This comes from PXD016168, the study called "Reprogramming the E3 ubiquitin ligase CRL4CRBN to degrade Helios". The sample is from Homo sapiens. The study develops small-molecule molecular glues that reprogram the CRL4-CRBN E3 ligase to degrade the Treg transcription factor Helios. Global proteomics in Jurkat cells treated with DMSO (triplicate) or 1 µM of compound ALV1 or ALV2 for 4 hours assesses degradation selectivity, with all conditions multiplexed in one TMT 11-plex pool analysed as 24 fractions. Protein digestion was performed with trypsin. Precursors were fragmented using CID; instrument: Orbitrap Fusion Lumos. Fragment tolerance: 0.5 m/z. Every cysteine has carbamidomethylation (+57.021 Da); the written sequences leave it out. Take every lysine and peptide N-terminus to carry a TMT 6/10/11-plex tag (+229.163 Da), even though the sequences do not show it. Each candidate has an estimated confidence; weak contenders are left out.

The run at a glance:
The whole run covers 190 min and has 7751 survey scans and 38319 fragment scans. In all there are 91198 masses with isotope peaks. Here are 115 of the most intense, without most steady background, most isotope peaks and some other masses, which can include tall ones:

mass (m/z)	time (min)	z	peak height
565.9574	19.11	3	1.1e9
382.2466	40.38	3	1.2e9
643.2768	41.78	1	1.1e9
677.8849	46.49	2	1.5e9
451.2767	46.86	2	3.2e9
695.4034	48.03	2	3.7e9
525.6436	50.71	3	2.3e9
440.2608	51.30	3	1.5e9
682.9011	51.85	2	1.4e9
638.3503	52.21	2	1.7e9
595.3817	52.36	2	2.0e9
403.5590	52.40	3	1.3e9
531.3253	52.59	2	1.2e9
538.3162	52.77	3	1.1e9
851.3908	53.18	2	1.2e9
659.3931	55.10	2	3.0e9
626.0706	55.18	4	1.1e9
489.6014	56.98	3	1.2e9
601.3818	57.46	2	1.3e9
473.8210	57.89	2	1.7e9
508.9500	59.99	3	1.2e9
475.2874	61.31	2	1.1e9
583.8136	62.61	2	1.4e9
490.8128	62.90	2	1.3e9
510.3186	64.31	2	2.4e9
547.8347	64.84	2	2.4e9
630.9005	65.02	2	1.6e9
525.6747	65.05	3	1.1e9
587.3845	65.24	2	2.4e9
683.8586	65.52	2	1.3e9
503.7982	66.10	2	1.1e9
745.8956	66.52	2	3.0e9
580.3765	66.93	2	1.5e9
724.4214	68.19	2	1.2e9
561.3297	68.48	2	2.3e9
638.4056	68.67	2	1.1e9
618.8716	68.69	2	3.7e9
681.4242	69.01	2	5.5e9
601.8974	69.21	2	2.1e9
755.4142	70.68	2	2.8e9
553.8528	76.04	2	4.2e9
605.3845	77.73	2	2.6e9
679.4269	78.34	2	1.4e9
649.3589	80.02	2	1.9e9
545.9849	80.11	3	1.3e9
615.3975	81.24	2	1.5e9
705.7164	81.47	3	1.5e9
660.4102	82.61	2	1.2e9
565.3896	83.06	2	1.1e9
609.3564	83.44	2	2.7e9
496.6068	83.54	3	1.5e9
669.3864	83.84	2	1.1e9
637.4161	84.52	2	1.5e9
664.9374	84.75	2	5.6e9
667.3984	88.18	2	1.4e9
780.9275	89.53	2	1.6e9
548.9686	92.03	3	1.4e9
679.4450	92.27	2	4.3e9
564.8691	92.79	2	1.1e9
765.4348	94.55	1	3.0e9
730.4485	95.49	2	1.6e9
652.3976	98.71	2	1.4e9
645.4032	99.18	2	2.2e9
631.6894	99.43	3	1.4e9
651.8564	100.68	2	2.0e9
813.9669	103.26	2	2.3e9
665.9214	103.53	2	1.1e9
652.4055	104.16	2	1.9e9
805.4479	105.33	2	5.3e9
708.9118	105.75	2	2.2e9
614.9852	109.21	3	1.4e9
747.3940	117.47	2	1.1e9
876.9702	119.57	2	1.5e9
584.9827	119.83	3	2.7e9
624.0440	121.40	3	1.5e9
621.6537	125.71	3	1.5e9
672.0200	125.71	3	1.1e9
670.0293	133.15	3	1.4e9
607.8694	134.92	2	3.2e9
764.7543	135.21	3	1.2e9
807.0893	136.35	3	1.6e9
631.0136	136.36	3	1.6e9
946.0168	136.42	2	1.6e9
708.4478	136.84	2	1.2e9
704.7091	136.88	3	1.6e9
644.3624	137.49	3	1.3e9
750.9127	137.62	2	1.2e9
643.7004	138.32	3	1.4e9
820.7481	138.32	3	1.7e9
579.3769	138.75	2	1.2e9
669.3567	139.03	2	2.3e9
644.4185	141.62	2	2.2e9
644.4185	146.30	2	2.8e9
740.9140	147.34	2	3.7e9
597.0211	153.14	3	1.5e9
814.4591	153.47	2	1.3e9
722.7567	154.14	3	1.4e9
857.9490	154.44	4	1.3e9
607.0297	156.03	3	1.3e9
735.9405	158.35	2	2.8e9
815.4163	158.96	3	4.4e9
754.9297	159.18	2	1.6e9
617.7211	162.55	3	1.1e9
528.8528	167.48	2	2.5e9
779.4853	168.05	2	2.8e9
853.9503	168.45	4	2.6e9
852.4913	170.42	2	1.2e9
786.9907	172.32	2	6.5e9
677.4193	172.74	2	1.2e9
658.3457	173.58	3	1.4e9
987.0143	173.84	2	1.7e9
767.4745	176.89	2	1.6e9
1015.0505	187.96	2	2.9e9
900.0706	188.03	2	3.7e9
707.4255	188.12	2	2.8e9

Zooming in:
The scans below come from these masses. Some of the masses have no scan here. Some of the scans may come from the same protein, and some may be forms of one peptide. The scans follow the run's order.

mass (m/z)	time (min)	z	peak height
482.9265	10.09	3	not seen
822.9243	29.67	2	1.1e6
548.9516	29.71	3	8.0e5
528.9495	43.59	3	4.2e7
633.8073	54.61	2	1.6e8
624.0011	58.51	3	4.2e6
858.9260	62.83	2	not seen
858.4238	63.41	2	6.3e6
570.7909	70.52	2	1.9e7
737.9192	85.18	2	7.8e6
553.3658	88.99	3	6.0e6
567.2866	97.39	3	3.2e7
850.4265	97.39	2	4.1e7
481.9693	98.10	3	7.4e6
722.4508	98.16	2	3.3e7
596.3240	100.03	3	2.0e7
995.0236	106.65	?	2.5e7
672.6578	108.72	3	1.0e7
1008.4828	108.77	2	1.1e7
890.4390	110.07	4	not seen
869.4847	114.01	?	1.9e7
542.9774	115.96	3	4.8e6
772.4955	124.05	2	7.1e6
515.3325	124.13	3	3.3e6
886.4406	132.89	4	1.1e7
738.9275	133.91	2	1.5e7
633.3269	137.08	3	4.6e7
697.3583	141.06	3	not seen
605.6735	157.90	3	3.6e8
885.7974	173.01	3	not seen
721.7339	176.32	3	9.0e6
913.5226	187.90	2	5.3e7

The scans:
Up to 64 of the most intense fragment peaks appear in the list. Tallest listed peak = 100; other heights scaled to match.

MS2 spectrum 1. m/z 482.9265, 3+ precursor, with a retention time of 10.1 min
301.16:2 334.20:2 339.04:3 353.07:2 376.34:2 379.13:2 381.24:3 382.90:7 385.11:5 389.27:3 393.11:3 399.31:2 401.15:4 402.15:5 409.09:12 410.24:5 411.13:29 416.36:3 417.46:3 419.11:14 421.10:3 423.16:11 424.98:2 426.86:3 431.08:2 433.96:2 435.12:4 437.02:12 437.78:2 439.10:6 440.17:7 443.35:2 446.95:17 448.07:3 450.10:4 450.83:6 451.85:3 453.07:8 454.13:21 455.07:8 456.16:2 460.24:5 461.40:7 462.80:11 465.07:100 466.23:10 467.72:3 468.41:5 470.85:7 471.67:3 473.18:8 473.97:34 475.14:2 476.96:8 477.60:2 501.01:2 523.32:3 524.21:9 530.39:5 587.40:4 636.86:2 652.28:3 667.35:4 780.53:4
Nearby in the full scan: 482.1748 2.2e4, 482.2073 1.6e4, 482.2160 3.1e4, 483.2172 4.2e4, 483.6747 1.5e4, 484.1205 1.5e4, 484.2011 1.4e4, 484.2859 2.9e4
Call: TSYAQHQQVR
Certainty: 0.90
Matched peaks: 476.96 is precursor-H2O(3+), 402.15 is y3, 530.39 is y4, 780.53 is b5, 667.35 is y5, 652.28 is b4

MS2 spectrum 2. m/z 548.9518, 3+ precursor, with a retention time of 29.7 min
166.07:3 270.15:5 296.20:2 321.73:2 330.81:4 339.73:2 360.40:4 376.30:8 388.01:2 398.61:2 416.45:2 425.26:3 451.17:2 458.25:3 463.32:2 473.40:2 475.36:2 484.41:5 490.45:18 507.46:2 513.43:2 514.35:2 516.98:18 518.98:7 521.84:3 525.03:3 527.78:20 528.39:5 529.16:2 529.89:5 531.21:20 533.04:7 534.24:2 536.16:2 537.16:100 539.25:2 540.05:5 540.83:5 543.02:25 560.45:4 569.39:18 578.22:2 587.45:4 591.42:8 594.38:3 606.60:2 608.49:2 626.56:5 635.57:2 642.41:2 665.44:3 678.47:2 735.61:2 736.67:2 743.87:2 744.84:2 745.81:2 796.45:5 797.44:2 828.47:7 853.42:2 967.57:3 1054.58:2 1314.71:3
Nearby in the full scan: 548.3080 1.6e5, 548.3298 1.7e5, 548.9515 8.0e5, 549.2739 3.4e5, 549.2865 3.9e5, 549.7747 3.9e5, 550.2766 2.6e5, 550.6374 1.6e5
Call: NYTGMGNSTNK
Certainty: 0.99
Matched peaks: 543.02 is precursor-H2O(3+), 527.78 is b8(2+), 569.39 is b9-H2O(2+), 490.45 is y2, 376.30 is y1, 591.42 is y3, 796.45 is b5, 484.41 is b7(2+), 665.44 is b4, 967.57 is b7, 425.26 is y6(2+), 635.57 is b10(2+), 678.47 is y4, 642.41 is y10-H2O(2+), 507.46 is b2, 853.42 is b6, 608.49 is b3, 1054.58 is b8, 797.44 is b5+i

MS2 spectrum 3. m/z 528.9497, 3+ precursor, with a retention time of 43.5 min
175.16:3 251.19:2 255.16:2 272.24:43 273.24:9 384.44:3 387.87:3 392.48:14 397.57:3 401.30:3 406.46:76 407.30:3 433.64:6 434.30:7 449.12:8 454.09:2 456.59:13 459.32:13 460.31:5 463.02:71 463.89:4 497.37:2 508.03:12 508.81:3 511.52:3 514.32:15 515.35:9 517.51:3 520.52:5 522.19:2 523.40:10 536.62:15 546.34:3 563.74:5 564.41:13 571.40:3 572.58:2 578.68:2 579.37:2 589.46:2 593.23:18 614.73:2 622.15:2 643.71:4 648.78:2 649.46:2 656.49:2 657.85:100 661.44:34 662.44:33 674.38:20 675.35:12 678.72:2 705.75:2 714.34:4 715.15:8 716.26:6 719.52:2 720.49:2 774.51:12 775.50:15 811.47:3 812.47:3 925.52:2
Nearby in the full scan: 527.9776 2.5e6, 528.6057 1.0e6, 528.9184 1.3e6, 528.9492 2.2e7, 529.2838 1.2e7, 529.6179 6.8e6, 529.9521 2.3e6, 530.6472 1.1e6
Call: NDSQHLFIEPR
Certainty: 0.99
Matched peaks: 406.46 is b5(2+), 463.02 is b6(2+), 272.24 is y2, 661.44 is y5, 674.38 is b4, 593.23 is b8(2+), 536.62 is b7(2+), 514.32 is y4, 459.32 is b2, 456.59 is y7(2+), 774.51 is y6, 523.40 is precursor-H2O(3+), 520.52 is y8(2+), 460.31 is b2+i, 811.47 is b5, 546.34 is b3, 387.87 is y6(2+), 175.16 is y1, 401.30 is y3, 497.37 is y4-NH3, 255.16 is y2-NH3

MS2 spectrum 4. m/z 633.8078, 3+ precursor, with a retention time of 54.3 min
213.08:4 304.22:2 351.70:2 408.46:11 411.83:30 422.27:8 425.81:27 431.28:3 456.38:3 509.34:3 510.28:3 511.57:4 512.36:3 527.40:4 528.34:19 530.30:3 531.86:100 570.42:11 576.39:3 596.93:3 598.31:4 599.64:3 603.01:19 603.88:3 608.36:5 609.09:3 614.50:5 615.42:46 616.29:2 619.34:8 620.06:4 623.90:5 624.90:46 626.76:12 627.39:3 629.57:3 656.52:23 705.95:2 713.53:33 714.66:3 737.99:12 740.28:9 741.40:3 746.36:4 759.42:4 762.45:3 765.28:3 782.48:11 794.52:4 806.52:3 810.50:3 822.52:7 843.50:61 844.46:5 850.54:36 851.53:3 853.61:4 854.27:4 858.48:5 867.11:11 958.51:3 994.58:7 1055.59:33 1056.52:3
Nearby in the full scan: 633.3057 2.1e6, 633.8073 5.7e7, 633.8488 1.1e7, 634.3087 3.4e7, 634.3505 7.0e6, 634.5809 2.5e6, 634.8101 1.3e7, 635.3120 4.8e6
Call: no reliable match

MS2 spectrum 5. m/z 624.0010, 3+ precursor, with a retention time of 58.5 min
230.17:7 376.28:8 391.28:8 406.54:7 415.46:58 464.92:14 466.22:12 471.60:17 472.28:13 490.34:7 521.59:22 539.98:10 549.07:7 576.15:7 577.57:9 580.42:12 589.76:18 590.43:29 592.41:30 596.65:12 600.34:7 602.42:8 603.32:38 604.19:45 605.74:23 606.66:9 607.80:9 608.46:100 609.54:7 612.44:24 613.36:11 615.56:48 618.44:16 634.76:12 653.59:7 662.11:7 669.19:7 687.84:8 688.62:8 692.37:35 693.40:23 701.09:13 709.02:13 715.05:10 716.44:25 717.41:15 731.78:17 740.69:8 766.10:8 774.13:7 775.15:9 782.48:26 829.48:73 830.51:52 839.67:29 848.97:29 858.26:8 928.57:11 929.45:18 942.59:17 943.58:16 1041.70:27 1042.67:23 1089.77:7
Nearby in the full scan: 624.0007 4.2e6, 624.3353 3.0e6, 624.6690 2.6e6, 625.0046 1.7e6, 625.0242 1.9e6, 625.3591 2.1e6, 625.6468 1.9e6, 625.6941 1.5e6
Call: GGSGDILLVHATETDR
Certainty: 0.90
Matched peaks: 829.48 is b7 or y7, 415.46 is y7(2+) or b7(2+), 603.32 is b5, 692.37 is y6, 839.67 is b15-H2O(2+), 1041.70 is b9, 716.44 is b6, 1042.67 is b9+i, 521.59 is b9(2+) or y9(2+), 589.76 is b10(2+), 942.59 is b8, 717.41 is b6+i, 464.92 is y8(2+), 928.57 is y8, 391.28 is y3, 740.69 is b13(2+)

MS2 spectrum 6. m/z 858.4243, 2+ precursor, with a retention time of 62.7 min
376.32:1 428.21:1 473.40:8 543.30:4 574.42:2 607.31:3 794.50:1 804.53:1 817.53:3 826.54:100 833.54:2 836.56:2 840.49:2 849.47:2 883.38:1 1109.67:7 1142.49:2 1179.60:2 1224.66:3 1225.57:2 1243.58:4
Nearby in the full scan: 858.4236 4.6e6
Call: M(+15.99)DDFECVTPK
Certainty: 0.99
Matched peaks: 473.40 is y2, 1109.67 is y7, 1243.58 is b8, 607.31 is b3, 1224.66 is y8, 574.42 is y3, 1142.49 is b7, 376.32 is y1, 883.38 is b5

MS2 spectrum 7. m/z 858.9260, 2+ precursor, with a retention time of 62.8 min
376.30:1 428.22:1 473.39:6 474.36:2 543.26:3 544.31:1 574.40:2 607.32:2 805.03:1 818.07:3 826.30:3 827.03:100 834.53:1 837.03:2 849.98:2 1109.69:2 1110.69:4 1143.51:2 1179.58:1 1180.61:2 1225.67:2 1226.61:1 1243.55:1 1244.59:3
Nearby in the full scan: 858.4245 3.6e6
Call: M(+15.99)DDFECVTPK via the M+1 peak
Certainty: 0.80
Matched peaks: 473.39 is y2, 1225.67 is b8-H2O, 607.32 is b3, 1109.69 is y7, 574.40 is y3, 376.30 is y1, 1226.61 is b8-H2O+i, 1243.55 is b8

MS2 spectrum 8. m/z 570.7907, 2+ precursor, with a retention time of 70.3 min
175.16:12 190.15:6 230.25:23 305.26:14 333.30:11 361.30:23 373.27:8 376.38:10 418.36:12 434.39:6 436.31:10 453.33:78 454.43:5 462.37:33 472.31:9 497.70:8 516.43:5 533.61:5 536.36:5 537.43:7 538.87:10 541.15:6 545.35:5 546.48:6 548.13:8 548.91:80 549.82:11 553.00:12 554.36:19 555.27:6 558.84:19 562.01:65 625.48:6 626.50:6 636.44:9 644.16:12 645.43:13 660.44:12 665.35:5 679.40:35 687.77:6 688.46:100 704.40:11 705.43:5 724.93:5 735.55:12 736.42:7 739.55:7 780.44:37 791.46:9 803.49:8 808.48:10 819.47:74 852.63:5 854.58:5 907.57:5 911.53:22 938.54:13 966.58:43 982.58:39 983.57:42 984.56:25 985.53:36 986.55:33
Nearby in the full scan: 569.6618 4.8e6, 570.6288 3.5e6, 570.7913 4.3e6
Call: MTPEMFR
Certainty: 0.98
Matched peaks: 688.46 is b4, 453.33 is y3, 819.47 is b5, 562.01 is precursor-H2O(2+), 966.58 is b6, 780.44 is y6, 679.40 is y5, 462.37 is b2, 361.30 is b1, 305.26 is y2-NH3, 938.54 is a6, 660.44 is a4, 175.16 is y1, 333.30 is a1, 436.31 is y3-NH3, 791.46 is a5, 434.39 is a2, 454.43 is y3+i

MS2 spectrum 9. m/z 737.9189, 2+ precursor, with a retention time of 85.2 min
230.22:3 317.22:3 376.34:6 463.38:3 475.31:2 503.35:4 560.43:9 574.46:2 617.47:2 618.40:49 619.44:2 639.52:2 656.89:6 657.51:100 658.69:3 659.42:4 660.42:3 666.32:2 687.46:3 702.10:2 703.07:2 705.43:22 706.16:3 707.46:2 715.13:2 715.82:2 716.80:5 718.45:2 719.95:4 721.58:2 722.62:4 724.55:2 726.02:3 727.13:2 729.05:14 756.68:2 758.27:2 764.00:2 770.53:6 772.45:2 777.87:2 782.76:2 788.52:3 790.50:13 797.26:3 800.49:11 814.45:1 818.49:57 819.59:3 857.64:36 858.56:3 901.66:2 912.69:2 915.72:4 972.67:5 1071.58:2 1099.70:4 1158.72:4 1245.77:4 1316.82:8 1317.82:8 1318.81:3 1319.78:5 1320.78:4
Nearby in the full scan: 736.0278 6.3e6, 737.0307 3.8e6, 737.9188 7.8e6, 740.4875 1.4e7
Call: SWDSLPPSK
Certainty: 0.99
Matched peaks: 657.51 is y4, 818.49 is b5, 618.40 is b3, 857.64 is y6, 705.43 is b4, 729.05 is precursor-H2O(2+), 790.50 is a5, 800.49 is b5-H2O, 560.43 is y3, 376.34 is y1, 770.53 is y5, 972.67 is y7, 503.35 is b2, 1158.72 is y8, 1099.70 is b8, 317.22 is b1, 858.56 is y6+i, 819.59 is b5+i, 463.38 is y2, 687.46 is b4-H2O, 658.69 is y4+i, 619.44 is b3+i, 639.52 is y4-H2O

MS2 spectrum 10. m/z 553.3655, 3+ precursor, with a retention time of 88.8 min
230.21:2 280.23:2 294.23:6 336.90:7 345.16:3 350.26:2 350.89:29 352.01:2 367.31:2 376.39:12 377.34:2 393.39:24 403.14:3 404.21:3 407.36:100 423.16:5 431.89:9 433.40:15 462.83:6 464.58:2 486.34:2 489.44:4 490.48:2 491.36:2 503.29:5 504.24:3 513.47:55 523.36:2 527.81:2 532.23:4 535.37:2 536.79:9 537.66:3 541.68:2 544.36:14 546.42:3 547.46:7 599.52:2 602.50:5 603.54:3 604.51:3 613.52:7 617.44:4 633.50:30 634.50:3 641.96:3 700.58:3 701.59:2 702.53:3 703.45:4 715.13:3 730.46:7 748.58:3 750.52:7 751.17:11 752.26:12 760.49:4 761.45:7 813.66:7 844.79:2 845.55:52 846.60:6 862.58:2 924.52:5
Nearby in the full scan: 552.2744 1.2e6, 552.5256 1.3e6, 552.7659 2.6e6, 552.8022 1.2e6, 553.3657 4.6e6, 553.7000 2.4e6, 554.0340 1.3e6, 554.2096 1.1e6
Call: KLIPDSIGK
Certainty: 0.99
Matched peaks: 407.36 is b3(2+), 513.47 is b5(2+), 845.55 is y6, 633.50 is y4, 350.89 is b2(2+), 433.40 is y2, 376.39 is y1, 536.79 is y8(2+), 813.66 is b3, 613.52 is b7(2+), 846.60 is y6+i, 546.42 is y3, 748.58 is y5, 641.96 is b8(2+), 634.50 is y4+i, 700.58 is b2, 377.34 is y1+i

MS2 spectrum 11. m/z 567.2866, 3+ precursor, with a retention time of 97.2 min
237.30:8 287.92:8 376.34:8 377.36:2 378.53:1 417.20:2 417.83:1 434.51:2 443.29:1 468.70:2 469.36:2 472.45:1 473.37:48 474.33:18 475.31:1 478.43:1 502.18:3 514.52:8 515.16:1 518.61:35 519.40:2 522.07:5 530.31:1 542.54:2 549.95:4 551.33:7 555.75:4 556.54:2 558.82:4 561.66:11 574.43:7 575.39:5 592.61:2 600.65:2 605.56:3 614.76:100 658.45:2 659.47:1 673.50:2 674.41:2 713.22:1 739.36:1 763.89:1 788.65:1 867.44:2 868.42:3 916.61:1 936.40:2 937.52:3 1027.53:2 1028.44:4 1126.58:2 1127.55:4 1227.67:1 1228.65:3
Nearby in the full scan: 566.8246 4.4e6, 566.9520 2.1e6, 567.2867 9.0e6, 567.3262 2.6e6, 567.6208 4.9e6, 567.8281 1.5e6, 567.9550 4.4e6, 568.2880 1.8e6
Against scan 6, the neutral mass is about 16.00 Da lighter. The peaks in common include that scan's y1, y2 and y3. Shifted by that mass: that scan's b5 to 867.44.
Call: MDDFECVTPK
Certainty: 0.99
Matched peaks: 614.76 is b8(2+), 473.37 is y2, 474.33 is y2+i, 561.66 is precursor-H2O(3+), 514.52 is b6(2+), 237.30 is y2(2+), 376.34 is y1, 287.92 is y3(2+), 574.43 is y3, 1027.53 is b6, 434.51 is b5(2+), 673.50 is y4, 867.44 is b5, 377.36 is y1+i

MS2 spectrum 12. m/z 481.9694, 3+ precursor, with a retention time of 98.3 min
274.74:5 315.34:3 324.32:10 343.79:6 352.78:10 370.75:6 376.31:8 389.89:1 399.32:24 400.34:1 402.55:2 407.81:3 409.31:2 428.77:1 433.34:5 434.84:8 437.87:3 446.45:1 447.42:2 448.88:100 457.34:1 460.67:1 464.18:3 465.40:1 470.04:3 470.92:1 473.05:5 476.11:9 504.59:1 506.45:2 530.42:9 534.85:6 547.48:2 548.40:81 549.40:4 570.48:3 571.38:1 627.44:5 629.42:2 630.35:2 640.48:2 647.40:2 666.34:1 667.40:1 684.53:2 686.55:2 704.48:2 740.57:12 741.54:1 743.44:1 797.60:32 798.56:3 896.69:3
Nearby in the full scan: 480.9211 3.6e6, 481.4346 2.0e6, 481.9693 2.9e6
Call: QVLGLGVN(+0.98)GK
Certainty: 0.99
Matched peaks: 448.88 is b7(2+), 548.40 is y3, 797.60 is b6, 399.32 is b6(2+), 740.57 is b5, 324.32 is y4(2+), 352.78 is y5(2+), 476.11 is precursor-H2O(3+), 530.42 is y3-H2O, 376.31 is y1, 370.75 is b5(2+), 274.74 is y3(2+), 433.34 is y2, 627.44 is b4, 549.40 is y3+i, 570.48 is b3, 896.69 is b7, 437.87 is y7(2+), 798.56 is b6+i, 704.48 is y5, 629.42 is y4-H2O, 571.38 is b3+i, 741.54 is b5+i

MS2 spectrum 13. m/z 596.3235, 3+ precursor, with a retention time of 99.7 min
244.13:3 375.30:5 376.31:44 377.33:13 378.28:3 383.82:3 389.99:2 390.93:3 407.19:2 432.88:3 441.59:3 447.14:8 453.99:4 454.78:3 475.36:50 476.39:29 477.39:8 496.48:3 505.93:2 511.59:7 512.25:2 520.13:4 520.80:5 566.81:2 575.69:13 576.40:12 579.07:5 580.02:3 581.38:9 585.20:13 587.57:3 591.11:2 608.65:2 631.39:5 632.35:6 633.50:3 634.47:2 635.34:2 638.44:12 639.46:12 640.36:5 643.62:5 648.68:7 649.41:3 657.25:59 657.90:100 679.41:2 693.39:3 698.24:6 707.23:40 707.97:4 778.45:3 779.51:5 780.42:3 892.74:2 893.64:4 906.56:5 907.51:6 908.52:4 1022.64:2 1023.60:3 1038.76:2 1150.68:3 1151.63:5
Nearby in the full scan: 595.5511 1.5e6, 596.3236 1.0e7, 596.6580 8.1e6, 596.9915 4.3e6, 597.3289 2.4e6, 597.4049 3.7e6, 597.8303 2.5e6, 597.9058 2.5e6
Call: QLCFQDQYVK
Certainty: 0.99
Matched peaks: 657.25 is b8(2+), 475.36 is y2, 376.31 is y1, 377.33 is y1+i, 575.69 is b7(2+), 638.44 is y3, 631.39 is b3, 906.56 is b5, 579.07 is y7(2+), 778.45 is b4

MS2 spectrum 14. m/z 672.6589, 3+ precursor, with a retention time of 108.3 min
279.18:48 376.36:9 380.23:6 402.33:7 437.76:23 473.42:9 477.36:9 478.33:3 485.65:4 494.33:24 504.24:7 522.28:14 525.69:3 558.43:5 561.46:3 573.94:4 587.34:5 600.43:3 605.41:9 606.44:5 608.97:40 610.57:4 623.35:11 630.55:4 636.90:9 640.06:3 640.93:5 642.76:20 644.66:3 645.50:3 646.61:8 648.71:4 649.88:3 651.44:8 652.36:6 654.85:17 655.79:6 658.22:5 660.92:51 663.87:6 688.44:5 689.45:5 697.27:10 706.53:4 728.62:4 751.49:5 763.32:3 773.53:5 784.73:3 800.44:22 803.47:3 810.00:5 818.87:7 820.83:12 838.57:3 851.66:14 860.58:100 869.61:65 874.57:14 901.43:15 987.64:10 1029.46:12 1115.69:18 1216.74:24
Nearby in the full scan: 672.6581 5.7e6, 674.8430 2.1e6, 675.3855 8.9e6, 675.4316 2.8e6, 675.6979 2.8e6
Call: ETTQNALQTPCYTPY
Certainty: 0.99
Matched peaks: 860.58 is b13-H2O(2+), 869.61 is b13(2+), 279.18 is y2, 608.97 is b9(2+), 1216.74 is b9, 494.33 is b7(2+), 800.44 is y6, 1115.69 is b8, 901.43 is y7, 874.57 is b6, 1029.46 is y8, 987.64 is b7, 380.23 is y3, 689.45 is b4, 558.43 is b8(2+), 810.00 is b12-H2O(2+), 803.47 is b5, 561.46 is b3

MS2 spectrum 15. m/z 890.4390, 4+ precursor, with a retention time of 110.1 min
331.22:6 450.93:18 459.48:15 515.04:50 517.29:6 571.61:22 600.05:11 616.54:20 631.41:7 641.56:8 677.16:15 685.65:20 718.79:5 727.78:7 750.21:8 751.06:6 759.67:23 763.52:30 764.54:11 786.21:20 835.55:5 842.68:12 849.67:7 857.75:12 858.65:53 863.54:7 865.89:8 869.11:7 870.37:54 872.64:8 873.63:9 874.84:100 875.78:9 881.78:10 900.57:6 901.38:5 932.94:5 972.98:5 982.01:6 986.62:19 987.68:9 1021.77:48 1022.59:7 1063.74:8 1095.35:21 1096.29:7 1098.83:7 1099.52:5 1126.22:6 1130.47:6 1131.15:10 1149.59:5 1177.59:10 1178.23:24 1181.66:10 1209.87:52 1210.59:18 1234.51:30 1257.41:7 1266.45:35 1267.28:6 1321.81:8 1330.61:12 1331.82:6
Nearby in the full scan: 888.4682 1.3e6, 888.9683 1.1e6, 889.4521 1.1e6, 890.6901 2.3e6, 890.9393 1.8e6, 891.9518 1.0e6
Call: TSVVFHQLGTAM(+15.99)PMSVEEGPECQGPVVDRR
Certainty: 0.95
Matched peaks: 1209.87 is y22(2+), 515.04 is b7(2+), 1021.77 is y18(2+), 1266.45 is y23(2+), 763.52 is b5, 759.67 is b12(2+), 571.61 is b8(2+), 1095.35 is y19(2+) or b18(2+), 616.54 is b4, 685.65 is y12(2+) or b11(2+), 450.93 is b6(2+), 1330.61 is y24(2+), 600.05 is b9(2+), 764.54 is b5+i, 873.63 is b14(2+), 517.29 is b3, 982.01 is y26(3+), 1130.47 is y20(2+), 900.57 is b6, 932.94 is y25(3+), 972.98 is y17(2+)

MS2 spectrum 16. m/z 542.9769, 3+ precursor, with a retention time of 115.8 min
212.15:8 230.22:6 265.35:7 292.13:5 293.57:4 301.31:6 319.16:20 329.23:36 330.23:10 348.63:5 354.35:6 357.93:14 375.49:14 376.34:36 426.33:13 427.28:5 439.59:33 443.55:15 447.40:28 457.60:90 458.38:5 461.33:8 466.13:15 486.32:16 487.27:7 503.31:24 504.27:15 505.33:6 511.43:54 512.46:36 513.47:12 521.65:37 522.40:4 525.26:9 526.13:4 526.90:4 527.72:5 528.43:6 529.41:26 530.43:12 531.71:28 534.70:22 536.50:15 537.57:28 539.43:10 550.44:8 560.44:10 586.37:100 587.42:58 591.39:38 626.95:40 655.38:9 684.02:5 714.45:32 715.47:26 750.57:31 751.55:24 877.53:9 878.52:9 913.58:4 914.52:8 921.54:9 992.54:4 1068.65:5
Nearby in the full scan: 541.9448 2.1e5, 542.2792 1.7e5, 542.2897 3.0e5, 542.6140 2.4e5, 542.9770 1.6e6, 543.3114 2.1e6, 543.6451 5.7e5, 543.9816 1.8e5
Call: VPIPNYQGPLGSR
Certainty: 0.99
Matched peaks: 586.37 is y6, 457.60 is b6(2+), 511.43 is a3, 521.65 is b7(2+), 329.23 is b1, 439.59 is y8(2+), 714.45 is y7, 750.57 is b5, 529.41 is y5, 319.16 is y3, 357.93 is y7(2+), 426.33 is b2, 539.43 is b3, 877.53 is y8, 265.35 is y5(2+), 427.28 is b2+i, 913.58 is b6, 293.57 is y6(2+)

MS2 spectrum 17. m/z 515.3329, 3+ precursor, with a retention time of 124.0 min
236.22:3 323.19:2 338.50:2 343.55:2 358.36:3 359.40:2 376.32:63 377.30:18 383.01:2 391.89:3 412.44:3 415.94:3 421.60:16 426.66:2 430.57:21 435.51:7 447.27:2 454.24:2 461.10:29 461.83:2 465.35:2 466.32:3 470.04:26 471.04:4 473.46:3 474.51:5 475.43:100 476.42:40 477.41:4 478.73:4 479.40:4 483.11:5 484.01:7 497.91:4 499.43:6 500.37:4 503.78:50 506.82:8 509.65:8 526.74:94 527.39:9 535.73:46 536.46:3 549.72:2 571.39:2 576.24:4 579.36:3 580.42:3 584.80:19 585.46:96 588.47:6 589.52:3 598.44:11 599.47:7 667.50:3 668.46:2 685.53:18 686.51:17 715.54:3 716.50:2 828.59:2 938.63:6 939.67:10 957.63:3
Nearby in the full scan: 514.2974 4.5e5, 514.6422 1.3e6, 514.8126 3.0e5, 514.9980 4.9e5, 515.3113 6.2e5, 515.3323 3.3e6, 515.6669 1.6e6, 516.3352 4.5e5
Call: AVVVSPSSLVK
Certainty: 0.99
Matched peaks: 475.43 is y2, 526.74 is b9-H2O(2+), 376.32 is y1, 535.73 is b9(2+), 476.42 is y2+i, 470.04 is b8-H2O(2+), 430.57 is y6(2+), 584.80 is b10(2+), 685.53 is b5, 377.30 is y1+i, 598.44 is b4, 509.65 is precursor-H2O(3+), 499.43 is b3, 938.63 is b8-H2O, 588.47 is y3, 667.50 is b5-H2O, 391.89 is b6(2+), 358.36 is y1-H2O

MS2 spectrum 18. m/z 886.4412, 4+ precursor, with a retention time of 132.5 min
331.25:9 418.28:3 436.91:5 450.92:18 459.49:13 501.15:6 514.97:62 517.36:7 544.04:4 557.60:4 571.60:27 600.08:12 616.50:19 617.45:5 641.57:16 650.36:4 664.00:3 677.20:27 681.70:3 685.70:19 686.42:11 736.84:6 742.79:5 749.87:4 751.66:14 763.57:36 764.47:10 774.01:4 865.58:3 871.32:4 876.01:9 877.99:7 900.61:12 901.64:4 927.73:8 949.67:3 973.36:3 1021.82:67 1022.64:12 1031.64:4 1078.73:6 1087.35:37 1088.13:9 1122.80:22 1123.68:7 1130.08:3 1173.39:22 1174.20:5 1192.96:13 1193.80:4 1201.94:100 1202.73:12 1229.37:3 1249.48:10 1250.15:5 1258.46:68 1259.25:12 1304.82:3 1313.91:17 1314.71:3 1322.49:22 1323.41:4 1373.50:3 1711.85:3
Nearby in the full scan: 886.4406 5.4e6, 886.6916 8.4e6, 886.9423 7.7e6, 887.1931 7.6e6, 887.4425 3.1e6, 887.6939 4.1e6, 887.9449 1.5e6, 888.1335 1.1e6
Against scan 15, this peptide measures about 15.99 Da lighter. The peaks in common include scan 15's b5, b6, b6(2+), b7(2+), b8(2+), b9(2+), y17(2+) and y18(2+). Moved by the same mass, divided by the ion's charge: that scan's b12(2+) to 751.66, b14(2+) to 865.58, y20(2+) to 1122.80, y22(2+) to 1201.94, y23(2+) to 1258.46.
Call: TSVVFHQLGTAMPMSVEEGPECQGPVVDRR
Certainty: 0.99
Matched peaks: 1201.94 is y22(2+), 1258.46 is y23(2+), 1021.82 is y18(2+), 514.97 is b7(2+), 1087.35 is y19(2+), 763.57 is b5, 571.60 is b8(2+), 1173.39 is y21(2+), 1322.49 is y24(2+), 1122.80 is y20(2+), 616.50 is b4, 685.70 is y12(2+), 450.92 is b6(2+), 641.57 is b10-H2O(2+), 751.66 is b12(2+), 1192.96 is y22-H2O(2+) or y22-NH3(2+), 600.08 is b9(2+), 900.61 is b6, 764.47 is b5+i, 1249.48 is y23-H2O(2+) or y23-NH3(2+), 331.25 is y2 or b1, 876.01 is y24-H2O(3+), 927.73 is y25(3+), 517.36 is b3, 617.45 is b4+i, 650.36 is b10(2+), 749.87 is y13(2+), 544.04 is y9(2+), 901.64 is b6+i, 418.28 is b2, 1229.37 is b21(2+), 681.70 is y18(3+), 1711.85 is b14-H2O, 1373.50 is b23(2+), 973.36 is y17(2+), 865.58 is b14(2+), 949.67 is b16-H2O(2+)

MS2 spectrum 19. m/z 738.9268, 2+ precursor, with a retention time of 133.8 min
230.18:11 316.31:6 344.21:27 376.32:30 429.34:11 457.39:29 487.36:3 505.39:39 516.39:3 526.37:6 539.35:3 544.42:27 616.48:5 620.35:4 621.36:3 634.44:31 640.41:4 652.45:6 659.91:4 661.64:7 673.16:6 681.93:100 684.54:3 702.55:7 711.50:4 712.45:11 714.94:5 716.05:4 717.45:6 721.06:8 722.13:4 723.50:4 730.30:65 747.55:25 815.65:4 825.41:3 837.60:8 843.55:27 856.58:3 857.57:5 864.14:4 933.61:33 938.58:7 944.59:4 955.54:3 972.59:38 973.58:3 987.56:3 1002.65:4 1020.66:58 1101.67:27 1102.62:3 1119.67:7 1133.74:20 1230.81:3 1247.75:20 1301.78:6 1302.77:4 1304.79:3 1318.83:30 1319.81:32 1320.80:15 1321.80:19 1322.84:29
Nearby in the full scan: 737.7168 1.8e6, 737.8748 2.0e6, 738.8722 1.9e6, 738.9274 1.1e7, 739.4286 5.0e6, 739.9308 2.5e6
Call: NLSWLEEK
Certainty: 0.99
Matched peaks: 730.30 is precursor-H2O(2+), 1020.66 is y6, 505.39 is y2, 972.59 is b6, 933.61 is y5, 634.44 is y3, 376.32 is y1, 457.39 is b2, 1101.67 is b7, 544.42 is b3, 344.21 is b1, 843.55 is b5, 747.55 is y4, 1133.74 is y7, 712.45 is b4-H2O, 429.34 is a2, 702.55 is a4, 526.37 is b3-H2O, 316.31 is a1, 616.48 is y3-H2O, 815.65 is a5, 1002.65 is y6-H2O, 944.59 is a6, 487.36 is y2-H2O, 516.39 is a3, 1102.62 is b7+i, 955.54 is b6-NH3, 973.58 is b6+i

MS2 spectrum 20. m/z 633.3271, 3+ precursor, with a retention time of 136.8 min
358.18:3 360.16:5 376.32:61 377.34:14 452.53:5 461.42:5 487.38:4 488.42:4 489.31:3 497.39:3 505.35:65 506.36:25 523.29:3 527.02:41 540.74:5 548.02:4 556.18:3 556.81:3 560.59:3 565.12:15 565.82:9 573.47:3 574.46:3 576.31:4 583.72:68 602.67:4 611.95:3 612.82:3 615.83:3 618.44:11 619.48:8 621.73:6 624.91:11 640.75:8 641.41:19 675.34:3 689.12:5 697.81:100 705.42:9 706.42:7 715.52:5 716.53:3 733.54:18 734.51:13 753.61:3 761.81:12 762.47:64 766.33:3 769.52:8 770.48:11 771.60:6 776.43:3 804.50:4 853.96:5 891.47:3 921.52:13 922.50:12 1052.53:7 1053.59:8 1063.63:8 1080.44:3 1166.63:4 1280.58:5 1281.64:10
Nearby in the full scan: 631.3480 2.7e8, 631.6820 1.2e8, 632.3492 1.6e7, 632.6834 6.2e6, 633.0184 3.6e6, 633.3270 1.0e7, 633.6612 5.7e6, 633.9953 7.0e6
Call: SECVSEMLDLEK
Certainty: 0.99
Matched peaks: 697.81 is b10(2+), 583.72 is b8(2+), 505.35 is y2, 376.32 is y1, 527.02 is b7(2+), 506.36 is y2+i, 733.54 is y4, 377.34 is y1+i, 921.52 is b6, 761.81 is b11(2+), 618.44 is y3, 705.42 is b4, 1052.53 is b7, 461.42 is b6(2+), 1280.58 is b9, 715.52 is y4-H2O, 487.38 is y2-H2O

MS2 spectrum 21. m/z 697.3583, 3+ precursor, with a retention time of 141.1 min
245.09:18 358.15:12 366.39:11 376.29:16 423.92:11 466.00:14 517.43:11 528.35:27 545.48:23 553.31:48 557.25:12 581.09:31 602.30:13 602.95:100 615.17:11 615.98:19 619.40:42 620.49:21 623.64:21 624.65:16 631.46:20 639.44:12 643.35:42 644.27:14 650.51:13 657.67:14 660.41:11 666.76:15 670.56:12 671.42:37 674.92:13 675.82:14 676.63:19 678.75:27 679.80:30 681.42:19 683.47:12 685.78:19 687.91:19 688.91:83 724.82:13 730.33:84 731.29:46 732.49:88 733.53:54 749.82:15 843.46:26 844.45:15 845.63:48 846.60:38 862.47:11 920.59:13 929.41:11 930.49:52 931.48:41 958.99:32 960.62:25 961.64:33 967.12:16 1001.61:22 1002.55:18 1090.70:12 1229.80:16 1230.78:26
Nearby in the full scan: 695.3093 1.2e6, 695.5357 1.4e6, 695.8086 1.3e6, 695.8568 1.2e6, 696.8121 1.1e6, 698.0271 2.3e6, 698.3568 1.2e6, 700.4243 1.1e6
Call: ELFILDEASLSDTHDR
Certainty: 0.99
Matched peaks: 732.49 is b4, 730.33 is y6, 733.53 is b4+i, 930.49 is y8, 845.63 is b5, 731.29 is y6+i, 643.35 is y5, 619.40 is b3, 581.09 is b8(2+), 679.80 is y12(2+), 528.35 is y4, 843.46 is y7, 960.62 is b6, 1001.61 is y9, 620.49 is b3+i, 623.64 is y11(2+), 844.45 is y7+i, 644.27 is y5+i, 466.00 is y8(2+)

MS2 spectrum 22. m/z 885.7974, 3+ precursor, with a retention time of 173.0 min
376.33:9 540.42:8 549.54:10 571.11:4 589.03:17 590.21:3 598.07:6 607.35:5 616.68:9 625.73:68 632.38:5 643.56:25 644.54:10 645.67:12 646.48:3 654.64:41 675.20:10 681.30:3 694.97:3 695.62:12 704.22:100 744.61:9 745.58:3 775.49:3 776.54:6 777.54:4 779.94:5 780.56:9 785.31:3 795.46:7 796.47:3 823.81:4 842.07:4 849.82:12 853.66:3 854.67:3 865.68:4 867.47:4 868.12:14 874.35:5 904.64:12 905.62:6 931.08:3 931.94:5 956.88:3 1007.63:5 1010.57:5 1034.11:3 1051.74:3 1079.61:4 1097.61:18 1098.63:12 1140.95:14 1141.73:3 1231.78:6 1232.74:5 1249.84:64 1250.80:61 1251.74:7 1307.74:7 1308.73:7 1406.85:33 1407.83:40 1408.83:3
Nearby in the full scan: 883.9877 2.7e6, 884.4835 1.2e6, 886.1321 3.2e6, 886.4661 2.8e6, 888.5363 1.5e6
Call: SDAEYTNSPLVPTFCTPGLK
Certainty: 0.99
Matched peaks: 704.22 is b11(2+), 625.73 is y9(2+), 1249.84 is y9, 1250.80 is y9+i, 654.64 is b10(2+), 1406.85 is b11, 643.56 is y4, 1097.61 is b8, 1140.95 is b19(2+), 904.64 is y6, 1098.63 is b8+i, 645.67 is b10-H2O(2+), 549.54 is b8(2+), 675.20 is y10(2+), 644.54 is y4+i, 376.33 is y1, 744.61 is y5, 1308.73 is b10+i, 795.46 is b5, 1307.74 is b10, 905.62 is y6+i, 1231.78 is y9-H2O, 632.38 is b4, 1010.57 is b7, 823.81 is y13(2+), 1079.61 is b8-H2O, 694.97 is b11-H2O(2+), 931.08 is y15(2+), 796.47 is b5+i, 1051.74 is y7, 745.58 is y5+i

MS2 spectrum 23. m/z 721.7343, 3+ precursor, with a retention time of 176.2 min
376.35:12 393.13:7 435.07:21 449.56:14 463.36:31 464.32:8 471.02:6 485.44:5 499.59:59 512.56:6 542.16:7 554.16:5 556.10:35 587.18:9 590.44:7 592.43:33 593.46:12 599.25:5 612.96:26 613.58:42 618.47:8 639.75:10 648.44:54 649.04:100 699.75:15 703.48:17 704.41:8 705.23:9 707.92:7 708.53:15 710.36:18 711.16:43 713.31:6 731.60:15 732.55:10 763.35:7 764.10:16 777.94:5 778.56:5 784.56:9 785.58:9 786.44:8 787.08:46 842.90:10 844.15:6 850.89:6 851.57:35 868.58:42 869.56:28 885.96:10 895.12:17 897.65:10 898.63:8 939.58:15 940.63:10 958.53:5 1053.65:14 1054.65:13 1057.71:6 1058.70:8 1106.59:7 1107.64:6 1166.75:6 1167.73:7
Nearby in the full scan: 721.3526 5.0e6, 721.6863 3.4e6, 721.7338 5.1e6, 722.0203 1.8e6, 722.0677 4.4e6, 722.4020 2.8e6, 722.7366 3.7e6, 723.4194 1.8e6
Call: QFLIHELNAFEESK
Certainty: 0.99
Matched peaks: 499.59 is b6(2+), 648.44 is y9(2+) or b9(2+), 868.58 is b5 or y5, 556.10 is b7(2+), 592.43 is y3, 463.36 is y2, 612.96 is b8(2+), 435.07 is b5(2+) or y5(2+), 703.48 is y4-H2O, 939.58 is y6, 731.60 is b4, 1053.65 is y7, 376.35 is y1, 593.46 is y3+i, 940.63 is y6+i, 464.32 is y2+i, 618.47 is b3, 707.92 is y10-H2O(2+), 590.44 is a3, 1166.75 is y8

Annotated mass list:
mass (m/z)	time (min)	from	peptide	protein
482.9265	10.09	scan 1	TSYAQHQQVR	RPS3A
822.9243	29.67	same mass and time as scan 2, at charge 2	NYTGMGNSTNK	DHX9
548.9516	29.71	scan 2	NYTGMGNSTNK	DHX9
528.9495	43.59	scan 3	NDSQHLFIEPR	GEMIN5
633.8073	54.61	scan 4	unknown	-
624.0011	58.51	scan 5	GGSGDILLVHATETDR	RAPGEF1
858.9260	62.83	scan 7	M(+15.99)DDFECVTPK via the M+1 peak (uncertain)	SKA3, if the peptide is right
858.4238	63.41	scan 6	M(+15.99)DDFECVTPK	SKA3
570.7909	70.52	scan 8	MTPEMFR	DHX9
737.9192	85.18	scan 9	SWDSLPPSK	BRMS1
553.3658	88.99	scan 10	KLIPDSIGK	RPS3A
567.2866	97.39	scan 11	MDDFECVTPK	SKA3
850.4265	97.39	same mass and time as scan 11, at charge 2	MDDFECVTPK	SKA3
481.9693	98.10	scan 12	QVLGLGVN(+0.98)GK	MAPKAPK3
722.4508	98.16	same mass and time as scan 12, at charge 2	QVLGLGVN(+0.98)GK	MAPKAPK3
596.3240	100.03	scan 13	QLCFQDQYVK	GEMIN5
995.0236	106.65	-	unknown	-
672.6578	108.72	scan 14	ETTQNALQTPCYTPY	MAPKAPK3
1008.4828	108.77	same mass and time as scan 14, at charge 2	ETTQNALQTPCYTPY	MAPKAPK3
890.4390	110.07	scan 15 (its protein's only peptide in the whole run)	TSVVFHQLGTAM(+15.99)PMSVEEGPECQGPVVDRR	POLR1H (rests on one peptide)
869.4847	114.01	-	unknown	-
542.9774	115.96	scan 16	VPIPNYQGPLGSR	RAD54L
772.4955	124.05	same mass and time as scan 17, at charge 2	AVVVSPSSLVK	RAD54L
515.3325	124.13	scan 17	AVVVSPSSLVK	RAD54L
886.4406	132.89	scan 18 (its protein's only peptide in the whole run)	TSVVFHQLGTAMPMSVEEGPECQGPVVDRR	POLR1H (rests on one peptide)
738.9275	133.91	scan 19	NLSWLEEK	RAPGEF1
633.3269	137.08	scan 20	SECVSEMLDLEK	BRMS1
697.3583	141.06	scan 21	ELFILDEASLSDTHDR	RAD54L
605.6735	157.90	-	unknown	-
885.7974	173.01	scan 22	SDAEYTNSPLVPTFCTPGLK	SKA3
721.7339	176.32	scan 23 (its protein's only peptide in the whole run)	QFLIHELNAFEESK	CEP20 (rests on one peptide)
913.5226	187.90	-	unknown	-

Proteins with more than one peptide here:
- Scans 1 and 10: 2 peptides of Small ribosomal subunit protein eS1 (RPS3A, P61247). These scans cover residues 153-162 and 187-195 of its 264 residues.
- Scans 2 and 8: 2 peptides of ATP-dependent RNA helicase A (DHX9, Q08211). These scans cover residues 44-54 and 789-795 of its 1270 residues.
- Scans 3 and 13: 2 peptides of Gem-associated protein 5 (GEMIN5, Q8TEQ6). These scans cover residues 142-152 and 971-980 of its 1508 residues.
- Scans 5 and 19: 2 peptides of Rap guanine nucleotide exchange factor 1 (RAPGEF1, Q13905). These scans cover residues 89-96 and 694-709 of its 1077 residues.
- Scans 6, 11 and 22: 2 peptides of Spindle and kinetochore-associated protein 3 (SKA3, Q8IX90). These scans cover residues 210-219 and 276-295 of its 412 residues. Scan 7 may belong here too.
- Scans 9 and 20: 2 peptides of Breast cancer metastasis-suppressor 1 (BRMS1, Q9HCU9). These scans cover residues 58-69 and 193-201 of its 246 residues.
- Scans 12 and 14: 2 peptides of MAP kinase-activated protein kinase 3 (MAPKAPK3, Q16644). These scans cover residues 48-57 and 193-207 of its 382 residues.
- Scans 16, 17 and 21: 3 peptides of DNA repair and recombination protein RAD54-like (RAD54L, Q92698). These scans cover residues 84-96, 214-224 and 663-678 of its 747 residues.